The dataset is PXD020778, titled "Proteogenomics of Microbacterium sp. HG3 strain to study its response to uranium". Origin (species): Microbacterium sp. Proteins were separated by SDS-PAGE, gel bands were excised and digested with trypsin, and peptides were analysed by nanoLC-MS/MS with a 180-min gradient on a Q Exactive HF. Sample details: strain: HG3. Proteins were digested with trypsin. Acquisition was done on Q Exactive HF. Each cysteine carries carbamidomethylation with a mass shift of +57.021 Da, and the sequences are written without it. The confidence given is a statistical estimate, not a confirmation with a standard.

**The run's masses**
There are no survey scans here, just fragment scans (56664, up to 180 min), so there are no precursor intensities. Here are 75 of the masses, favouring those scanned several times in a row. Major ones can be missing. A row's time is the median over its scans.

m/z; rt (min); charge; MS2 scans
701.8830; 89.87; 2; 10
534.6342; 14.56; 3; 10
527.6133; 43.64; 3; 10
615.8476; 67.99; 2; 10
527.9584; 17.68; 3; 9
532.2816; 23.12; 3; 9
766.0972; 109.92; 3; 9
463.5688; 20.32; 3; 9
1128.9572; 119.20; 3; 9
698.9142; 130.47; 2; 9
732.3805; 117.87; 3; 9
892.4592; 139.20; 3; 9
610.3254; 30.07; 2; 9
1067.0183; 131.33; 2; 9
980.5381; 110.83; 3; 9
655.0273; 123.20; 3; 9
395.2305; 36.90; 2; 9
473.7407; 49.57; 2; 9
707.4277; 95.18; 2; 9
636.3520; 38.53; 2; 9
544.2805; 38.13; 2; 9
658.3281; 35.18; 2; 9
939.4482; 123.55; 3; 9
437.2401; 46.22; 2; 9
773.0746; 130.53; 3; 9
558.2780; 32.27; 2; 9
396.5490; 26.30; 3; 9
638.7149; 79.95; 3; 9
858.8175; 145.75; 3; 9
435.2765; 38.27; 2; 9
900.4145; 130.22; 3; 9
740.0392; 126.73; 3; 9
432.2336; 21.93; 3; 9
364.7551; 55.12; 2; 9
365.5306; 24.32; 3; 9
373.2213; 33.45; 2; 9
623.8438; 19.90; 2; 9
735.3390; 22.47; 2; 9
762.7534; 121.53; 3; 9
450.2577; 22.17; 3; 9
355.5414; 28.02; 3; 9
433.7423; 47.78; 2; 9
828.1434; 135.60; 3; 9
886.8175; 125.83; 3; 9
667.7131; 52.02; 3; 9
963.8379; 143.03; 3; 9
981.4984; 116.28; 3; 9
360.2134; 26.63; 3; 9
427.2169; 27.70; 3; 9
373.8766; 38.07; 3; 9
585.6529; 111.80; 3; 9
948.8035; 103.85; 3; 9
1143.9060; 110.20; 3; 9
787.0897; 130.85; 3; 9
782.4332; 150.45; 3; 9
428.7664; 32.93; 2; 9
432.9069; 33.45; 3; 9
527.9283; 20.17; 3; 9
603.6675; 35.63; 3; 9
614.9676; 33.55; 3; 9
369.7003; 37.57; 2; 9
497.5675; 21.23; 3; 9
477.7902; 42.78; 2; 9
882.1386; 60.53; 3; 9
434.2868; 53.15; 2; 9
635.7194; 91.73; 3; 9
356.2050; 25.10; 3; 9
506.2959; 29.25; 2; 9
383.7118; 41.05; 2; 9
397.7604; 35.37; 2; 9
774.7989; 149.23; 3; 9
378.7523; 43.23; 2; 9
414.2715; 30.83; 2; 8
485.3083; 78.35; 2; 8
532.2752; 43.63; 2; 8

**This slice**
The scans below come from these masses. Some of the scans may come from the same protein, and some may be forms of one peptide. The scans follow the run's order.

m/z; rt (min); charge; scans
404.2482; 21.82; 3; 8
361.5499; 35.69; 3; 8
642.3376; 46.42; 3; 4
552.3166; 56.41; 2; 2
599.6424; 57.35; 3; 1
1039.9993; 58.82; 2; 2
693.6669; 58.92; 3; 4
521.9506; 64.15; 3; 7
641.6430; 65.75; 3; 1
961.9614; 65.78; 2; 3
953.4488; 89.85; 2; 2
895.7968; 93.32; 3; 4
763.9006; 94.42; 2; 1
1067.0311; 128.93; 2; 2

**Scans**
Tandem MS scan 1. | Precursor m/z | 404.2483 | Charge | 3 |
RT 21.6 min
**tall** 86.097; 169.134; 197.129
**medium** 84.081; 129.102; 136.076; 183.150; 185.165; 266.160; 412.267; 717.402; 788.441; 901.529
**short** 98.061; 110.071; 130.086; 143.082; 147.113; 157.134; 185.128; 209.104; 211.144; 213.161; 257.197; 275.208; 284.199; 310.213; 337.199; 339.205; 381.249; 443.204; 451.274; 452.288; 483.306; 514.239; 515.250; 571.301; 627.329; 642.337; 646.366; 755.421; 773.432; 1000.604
Likeliest peptide: LPVIAAYAHKK - 99%
From: Citrate synthase (PWF71_11025, A0AAJ5V9N1, Microbacterium maritypicum)
Assignments: Imm-K-NH3 (84.08), Imm-L/I (86.10), Imm-H (110.07), y1-H2O (129.10), y1-NH3 (130.09), Imm-Y (136.08), int AA (143.08), y1 (147.11), int IA-CO (157.13), int PV-CO (169.13), a2 (183.15), int IA (185.13), int VI-CO (185.17), int PV (197.13), int AH (209.10), b2 (211.14), int VI (213.16), y2-H2O (257.20), int HK (266.16), y2 (275.21), int VIA (284.20), b3 (310.21), int AHK (337.20), int PVIA (381.25), y3 (412.27), int AYAH (443.20), y8++ (451.27), int PVIAA (452.29), y4 (483.31), y5 (646.37), y6 (717.40), y7 (788.44), y8 (901.53), y9 (1000.60)

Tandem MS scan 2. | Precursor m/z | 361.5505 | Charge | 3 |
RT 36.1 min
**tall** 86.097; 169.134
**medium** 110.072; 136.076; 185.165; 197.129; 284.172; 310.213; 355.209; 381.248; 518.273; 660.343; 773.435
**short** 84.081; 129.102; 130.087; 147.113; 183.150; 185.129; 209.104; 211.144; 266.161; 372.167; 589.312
Against scan 1, the neutral mass is about 128.09 Da lighter. Shared peaks include that scan's b2, b3 and y1. Shifted by that mass: that scan's y3 to 284.17 (y2 here), y4 to 355.21 (y3 here), y5 to 518.27 (y4 here), y6 to 589.31 (y5 here), y7 to 660.34 (y6 here).
Likeliest peptide: LPVIAAYAHK - 99%
From: Citrate synthase (PWF71_11025, A0AAJ5V9N1, Microbacterium maritypicum)
Assignments: Imm-K-NH3 (84.08), Imm-L/I (86.10), Imm-H (110.07), y1-H2O (129.10), y1-NH3 (130.09), Imm-Y (136.08), y1 (147.11), int PV-CO (169.13), a2 (183.15), int IA (185.13), int PV (197.13), int AH (209.10), b2 (211.14), y2-H2O (266.16), y2 (284.17), b3 (310.21), y3 (355.21), int YAH (372.17), int PVIA (381.25), y4 (518.27), y5 (589.31), y6 (660.34), y7 (773.44)

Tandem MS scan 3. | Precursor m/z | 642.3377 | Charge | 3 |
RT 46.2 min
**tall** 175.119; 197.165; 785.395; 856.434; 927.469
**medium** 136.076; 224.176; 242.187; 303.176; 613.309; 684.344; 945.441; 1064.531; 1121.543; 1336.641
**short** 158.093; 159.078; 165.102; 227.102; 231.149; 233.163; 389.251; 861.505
Likeliest peptide: KLFTVNTGHAATAYFGAR - 99%
From: Mannitol-1-phosphate 5-dehydrogenase (NMQ05_06295, A0ACD4B902, Microbacterium maritypicum)
Assignments: Imm-Y (136.08), y1-NH3 (158.09), int TG (159.08), y1 (175.12), b2-H2O (224.18), b2 (242.19), y3 (303.18), b3 (389.25), y5 (613.31), y6 (684.34), y7 (785.40), y8 (856.43), y9 (927.47), y10 (1064.53), y11 (1121.54), y13 (1336.64)

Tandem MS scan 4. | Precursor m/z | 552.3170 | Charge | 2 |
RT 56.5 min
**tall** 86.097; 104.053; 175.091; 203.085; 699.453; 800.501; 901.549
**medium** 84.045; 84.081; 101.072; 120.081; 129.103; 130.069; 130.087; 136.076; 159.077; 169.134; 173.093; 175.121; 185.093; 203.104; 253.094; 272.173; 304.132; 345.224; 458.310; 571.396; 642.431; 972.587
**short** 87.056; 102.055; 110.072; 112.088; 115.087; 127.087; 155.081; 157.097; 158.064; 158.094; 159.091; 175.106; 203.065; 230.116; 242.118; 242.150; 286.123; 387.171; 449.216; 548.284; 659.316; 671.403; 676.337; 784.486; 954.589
Likeliest peptide: MATTGALIGLR - 99%
From: 3-phosphoshikimate 1-carboxyvinyltransferase (aroA, A0AAD3X473, Microbacterium maritypicum)
Assignments: Imm-L/I (86.10), Imm-M (104.05), Imm-R-NH3 (112.09), int AT-H2O (155.08), y1-NH3 (158.09), int TG (159.08), int AT (173.09), a2 (175.09), int TT-CO (175.11), y1 (175.12), int TT-H2O (185.09), b2 (203.09), int TT (203.10), int TGA (230.12), int GAL (242.15), b3-H2O (286.12), b3 (304.13), y3 (345.22), b4-H2O (387.17), y4 (458.31), y5 (571.40), y6 (642.43), y7 (699.45), y8 (800.50), y9 (901.55), y10 (972.59)

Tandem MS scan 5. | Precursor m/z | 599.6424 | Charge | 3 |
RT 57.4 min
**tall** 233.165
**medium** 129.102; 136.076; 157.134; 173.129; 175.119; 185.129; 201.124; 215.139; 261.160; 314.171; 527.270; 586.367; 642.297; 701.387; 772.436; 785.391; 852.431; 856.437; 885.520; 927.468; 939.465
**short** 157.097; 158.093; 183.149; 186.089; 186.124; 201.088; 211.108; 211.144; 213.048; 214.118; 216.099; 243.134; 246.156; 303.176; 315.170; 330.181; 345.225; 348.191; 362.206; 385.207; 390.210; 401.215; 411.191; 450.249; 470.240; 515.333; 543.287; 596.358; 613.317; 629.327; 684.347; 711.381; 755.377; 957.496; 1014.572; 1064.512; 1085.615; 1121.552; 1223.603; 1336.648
Relative to scan 3, the neutral mass is about 128.09 Da lighter. Shared peaks include scan 3's y5, y6, y7, y8, y9, y10, y11 and y13. Moved by the same mass: that scan's b3 to 261.16 (b2 here).
Likeliest peptide: LFTVNTGHAATAYFGAR - 99%
From: Mannitol-1-phosphate 5-dehydrogenase (NMQ05_06295, A0ACD4B902, Microbacterium maritypicum)
Assignments: Imm-Y (136.08), y1-NH3 (158.09), int TV-CO (173.13), y1 (175.12), int VN-CO (186.12), int TV (201.12), int VN (214.12), int NT (216.10), a2 (233.17), y2 (246.16), b2 (261.16), y3 (303.18), int FTV-H2O (330.18), int FTV (348.19), b3 (362.21), y4 (450.25), y5 (613.32), y6 (684.35), y7 (785.39), b8-H2O (852.43), y8 (856.44), y9 (927.47), y10 (1064.51), y11 (1121.55), y13 (1336.65)

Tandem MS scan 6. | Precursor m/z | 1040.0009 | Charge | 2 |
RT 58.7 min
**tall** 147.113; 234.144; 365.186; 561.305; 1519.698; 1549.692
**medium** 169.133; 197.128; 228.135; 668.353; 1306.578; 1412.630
Likeliest peptide: LNFGVHSEEYEVNPVMSK - 90%
From: Citrate synthase (PWF71_11025, A0AAJ5V9N1, Microbacterium maritypicum)
Assignments: y1 (147.11), int PV-CO (169.13), int PV (197.13), b2 (228.14), y2 (234.14), y3 (365.19), y5 (561.31), b6 (668.35)

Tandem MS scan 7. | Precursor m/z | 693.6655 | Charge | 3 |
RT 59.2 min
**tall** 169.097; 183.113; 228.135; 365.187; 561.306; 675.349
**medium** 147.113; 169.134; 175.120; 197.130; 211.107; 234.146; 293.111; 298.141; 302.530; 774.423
Same neutral mass as scan 6, at another charge and at about the same time. Shared peaks include scan 6's b2, y1, y2, y3 and y5.
Likeliest peptide: LNFGVHSEEYEVNPVMSK - 90%
From: Citrate synthase (PWF71_11025, A0AAJ5V9N1, Microbacterium maritypicum)
Assignments: y1 (147.11), int PV-CO (169.13), int PV (197.13), b2-NH3 (211.11), b2 (228.14), y2 (234.15), y3 (365.19), y5 (561.31), y6 (675.35), y7 (774.42)

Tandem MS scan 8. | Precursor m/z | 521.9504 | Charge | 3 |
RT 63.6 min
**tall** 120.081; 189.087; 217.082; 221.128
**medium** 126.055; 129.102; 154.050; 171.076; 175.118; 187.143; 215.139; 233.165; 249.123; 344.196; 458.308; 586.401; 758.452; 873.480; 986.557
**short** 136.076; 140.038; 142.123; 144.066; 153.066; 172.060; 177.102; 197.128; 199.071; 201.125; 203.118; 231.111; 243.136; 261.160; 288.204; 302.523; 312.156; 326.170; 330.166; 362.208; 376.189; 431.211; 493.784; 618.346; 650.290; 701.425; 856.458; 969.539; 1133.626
Likeliest peptide: SEITFIDGDKGILR - 99%
From: Citrate synthase (PWF71_11025, A0AAJ5V9N1, Microbacterium maritypicum)
Assignments: Imm-F (120.08), y1 (175.12), int IT-CO (187.14), a2 (189.09), int IT-H2O (197.13), b2-H2O (199.07), int IT (215.14), b2 (217.08), int TF-CO (221.13), int TF-H2O (231.11), int FI-CO (233.17), int EI (243.14), int TF (249.12), int FI (261.16), y2 (288.20), b3-H2O (312.16), b3 (330.17), int ITF-H2O (344.20), int ITF (362.21), b4 (431.21), y4 (458.31), y9++ (493.78), y5 (586.40), y6 (701.43), y7 (758.45), y8-NH3 (856.46), y8 (873.48), y9-NH3 (969.54), y9 (986.56), y10 (1133.63)

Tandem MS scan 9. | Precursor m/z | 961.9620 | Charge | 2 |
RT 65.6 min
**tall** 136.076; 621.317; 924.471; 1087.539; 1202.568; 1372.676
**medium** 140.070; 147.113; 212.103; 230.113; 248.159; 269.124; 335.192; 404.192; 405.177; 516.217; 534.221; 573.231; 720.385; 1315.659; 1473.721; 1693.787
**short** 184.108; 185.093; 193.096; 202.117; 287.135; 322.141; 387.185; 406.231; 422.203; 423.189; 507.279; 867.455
Likeliest peptide: QTGYTGLDYGFVNTASTK - 99%
From: Citrate synthase (PWF71_11025, A0AAJ5V9N1, Microbacterium maritypicum)
Assignments: Imm-Y (136.08), y1 (147.11), a2 (202.12), b2-H2O (212.10), b2 (230.11), y2 (248.16), b3-H2O (269.12), b3 (287.14), int TGY (322.14), y3 (335.19), int TGLD (387.19), y4 (406.23), int TGYT (423.19), y5 (507.28), b5-NH3 (534.22), y6 (621.32), y7 (720.39), y8 (867.46), y9 (924.47), y10 (1087.54), y11 (1202.57), y12 (1315.66), y13 (1372.68), y14 (1473.72), y16 (1693.79)

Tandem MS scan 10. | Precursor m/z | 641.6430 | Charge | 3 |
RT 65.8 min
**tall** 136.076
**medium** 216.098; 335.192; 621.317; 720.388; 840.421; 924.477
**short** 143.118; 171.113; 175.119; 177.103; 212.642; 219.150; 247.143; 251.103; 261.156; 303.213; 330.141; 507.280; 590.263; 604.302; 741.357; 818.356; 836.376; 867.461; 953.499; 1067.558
Same neutral mass as scan 9, in a different charge state and at about the same time. Recurring here: that scan's y3, y5, y6, y7, y8 and y9.
Likeliest peptide: QTGYTGLDYGFVNTASTK - 90%
From: Citrate synthase (PWF71_11025, A0AAJ5V9N1, Microbacterium maritypicum)
Assignments: Imm-Y (136.08), int GL-CO (143.12), int GL (171.11), int FV-CO (219.15), int FV (247.14), y3 (335.19), y5 (507.28), y6 (621.32), y7 (720.39), b8 (836.38), y8 (867.46), y9 (924.48)
Probable co-eluting peptide: SQNLVFGEFGGK, 2+, precursor 641.82. Ions: b2 (216.10), y3 (261.16), b3 (330.14), y7 (741.36), y8 (840.42)

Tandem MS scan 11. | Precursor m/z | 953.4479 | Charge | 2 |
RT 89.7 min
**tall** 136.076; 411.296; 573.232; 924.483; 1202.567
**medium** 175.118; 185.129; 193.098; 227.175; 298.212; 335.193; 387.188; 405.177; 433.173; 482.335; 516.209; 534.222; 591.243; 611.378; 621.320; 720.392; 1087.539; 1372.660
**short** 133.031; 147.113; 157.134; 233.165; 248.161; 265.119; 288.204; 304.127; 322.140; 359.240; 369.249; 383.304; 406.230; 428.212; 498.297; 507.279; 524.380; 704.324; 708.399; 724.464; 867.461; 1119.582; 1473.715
Compared with scan 10, the neutral mass is about 17.03 Da lighter. The peaks in common include scan 10's y3, y5, y6, y7, y8 and y9.
Likeliest peptide: [Gln->pyro-Glu]-QTGYTGLDYGFVNTASTK - 99%
From: Citrate synthase (PWF71_11025, A0AAJ5V9N1, Microbacterium maritypicum)
Assignments: Imm-Y (136.08), y1 (147.11), y2 (248.16), int YT (265.12), int TGY-H2O (304.13), int TGY (322.14), y3 (335.19), int TGLD (387.19), a4 (405.18), y4 (406.23), b4 (433.17), y5 (507.28), b5-H2O (516.21), b5 (534.22), b6-H2O (573.23), b6 (591.24), y6 (621.32), b7 (704.32), y7 (720.39), y8 (867.46), y9 (924.48), y10 (1087.54), y11 (1202.57), y13 (1372.66), y14 (1473.72)

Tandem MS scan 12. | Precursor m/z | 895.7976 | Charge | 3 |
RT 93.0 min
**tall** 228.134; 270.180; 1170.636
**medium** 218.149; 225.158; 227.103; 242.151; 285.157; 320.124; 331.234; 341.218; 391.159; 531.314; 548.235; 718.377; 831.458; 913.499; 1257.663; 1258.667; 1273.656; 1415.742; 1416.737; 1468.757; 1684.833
Likeliest peptide: GVLAGFDVEITDAAEGARPGLDAEIAK - 90%
Assignments: y2 (218.15), int LAG (242.15), b3 (270.18), int GFD (320.12), y3 (331.23), b4 (341.22), int AGFD (391.16), y5 (531.31), y9 (913.50), y15 (1468.76), y17 (1684.83)

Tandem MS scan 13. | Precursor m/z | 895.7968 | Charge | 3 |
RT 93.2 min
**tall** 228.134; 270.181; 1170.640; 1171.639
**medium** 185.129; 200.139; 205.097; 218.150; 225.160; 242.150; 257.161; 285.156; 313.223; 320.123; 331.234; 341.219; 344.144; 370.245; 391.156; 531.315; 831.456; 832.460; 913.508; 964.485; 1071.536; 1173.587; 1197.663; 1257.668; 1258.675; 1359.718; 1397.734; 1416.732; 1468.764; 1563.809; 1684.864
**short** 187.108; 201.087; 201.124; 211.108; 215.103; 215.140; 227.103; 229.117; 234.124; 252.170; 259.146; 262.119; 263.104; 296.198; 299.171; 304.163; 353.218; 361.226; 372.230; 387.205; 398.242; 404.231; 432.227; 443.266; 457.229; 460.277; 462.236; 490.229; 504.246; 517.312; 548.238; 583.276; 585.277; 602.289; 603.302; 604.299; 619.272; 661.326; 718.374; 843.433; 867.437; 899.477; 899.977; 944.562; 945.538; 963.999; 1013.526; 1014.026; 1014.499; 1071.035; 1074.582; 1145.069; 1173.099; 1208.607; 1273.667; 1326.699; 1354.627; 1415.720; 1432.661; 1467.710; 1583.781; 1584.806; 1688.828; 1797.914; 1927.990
Same precursor as scan 12 and at about the same time. The peaks in common include scan 12's b3, b4, y2, y3, y5, y9, y15 and y17.
Likeliest peptide: GVLAGFDVEITDAAEGARPGLDAEIAK - 99%
Assignments: y2-H2O (200.14), y2-NH3 (201.12), y2 (218.15), int LAG (242.15), b3-H2O (252.17), b3 (270.18), y3-H2O (313.22), int GFD (320.12), y3 (331.23), b4 (341.22), int DVE (344.14), a5 (370.25), b5 (398.24), int DVEI (457.23), y4 (460.28), y5 (531.32), int PGLDAE (583.28), y18++ (899.48), y18++ isotope (899.98), y9 (913.51), b20++ (964.00), y20++ (1013.53), y21++ (1071.04), y21++ isotope (1071.54), y23++ (1173.10), y12 (1197.66), y24++ (1208.61), y13 (1326.70), y14 (1397.73), y15 (1468.76), y16 (1583.78), y17 (1684.86), y18 (1797.91)

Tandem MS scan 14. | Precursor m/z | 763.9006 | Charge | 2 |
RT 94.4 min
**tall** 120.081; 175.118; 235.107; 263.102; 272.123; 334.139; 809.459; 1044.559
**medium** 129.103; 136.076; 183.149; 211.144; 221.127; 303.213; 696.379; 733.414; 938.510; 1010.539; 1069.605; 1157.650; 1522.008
Likeliest peptide: DFAALAELGLDHVR - 90%
Assignments: Imm-F (120.08), y1 (175.12), a2 (235.11), b2 (263.10), b3 (334.14), y6 (696.38), y7 (809.46), y8 (938.51)

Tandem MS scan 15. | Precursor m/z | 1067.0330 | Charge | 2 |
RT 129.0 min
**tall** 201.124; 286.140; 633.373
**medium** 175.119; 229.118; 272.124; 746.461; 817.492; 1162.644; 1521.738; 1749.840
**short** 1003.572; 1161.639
Likeliest peptide: DLGVDIDDEGTWALPFTIR - 90%
From: 3-phosphoshikimate 1-carboxyvinyltransferase (aroA, A0AAD3X473, Microbacterium maritypicum)
Assignments: y1 (175.12), a2 (201.12), b2 (229.12), int GVD (272.12), b3 (286.14), y5 (633.37), y6 (746.46), y7 (817.49), y8 (1003.57), y10 (1161.64)

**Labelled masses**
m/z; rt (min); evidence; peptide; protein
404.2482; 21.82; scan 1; LPVIAAYAHKK; Citrate synthase (A0AAJ5V9N1)
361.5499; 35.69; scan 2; LPVIAAYAHK; Citrate synthase (A0AAJ5V9N1)
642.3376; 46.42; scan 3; KLFTVNTGHAATAYFGAR; Mannitol-1-phosphate 5-dehydrogenase (A0ACD4B902)
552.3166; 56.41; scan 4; MATTGALIGLR; aroA
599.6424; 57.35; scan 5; LFTVNTGHAATAYFGAR; Mannitol-1-phosphate 5-dehydrogenase (A0ACD4B902)
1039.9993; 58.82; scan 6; LNFGVHSEEYEVNPVMSK; Citrate synthase (A0AAJ5V9N1)
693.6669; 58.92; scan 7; LNFGVHSEEYEVNPVMSK; Citrate synthase (A0AAJ5V9N1)
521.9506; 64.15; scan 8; SEITFIDGDKGILR; Citrate synthase (A0AAJ5V9N1)
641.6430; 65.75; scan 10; QTGYTGLDYGFVNTASTK; Citrate synthase (A0AAJ5V9N1)
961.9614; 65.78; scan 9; QTGYTGLDYGFVNTASTK; Citrate synthase (A0AAJ5V9N1)
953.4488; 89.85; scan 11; [Gln->pyro-Glu]-QTGYTGLDYGFVNTASTK; Citrate synthase (A0AAJ5V9N1)
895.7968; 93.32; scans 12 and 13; GVLAGFDVEITDAAEGARPGLDAEIAK; -
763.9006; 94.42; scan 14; DFAALAELGLDHVR; -
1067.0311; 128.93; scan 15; DLGVDIDDEGTWALPFTIR; aroA

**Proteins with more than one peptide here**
- Scans 1, 2, 6, 7, 8, 9, 10 and 11: 5 peptides of Citrate synthase (PWF71_11025, A0AAJ5V9N1, Microbacterium maritypicum). These scans cover residues 40-71, 172-182 and 204-221 of its 429 residues.
- Scans 3 and 5: 2 peptides of Mannitol-1-phosphate 5-dehydrogenase (NMQ05_06295, A0ACD4B902, Microbacterium maritypicum). These scans cover residues 209-226 of its 385 residues.
- Scans 4 and 15: 2 peptides of 3-phosphoshikimate 1-carboxyvinyltransferase (aroA, A0AAD3X473, Microbacterium maritypicum). These scans cover residues 147-165 and 399-409 of its 438 residues.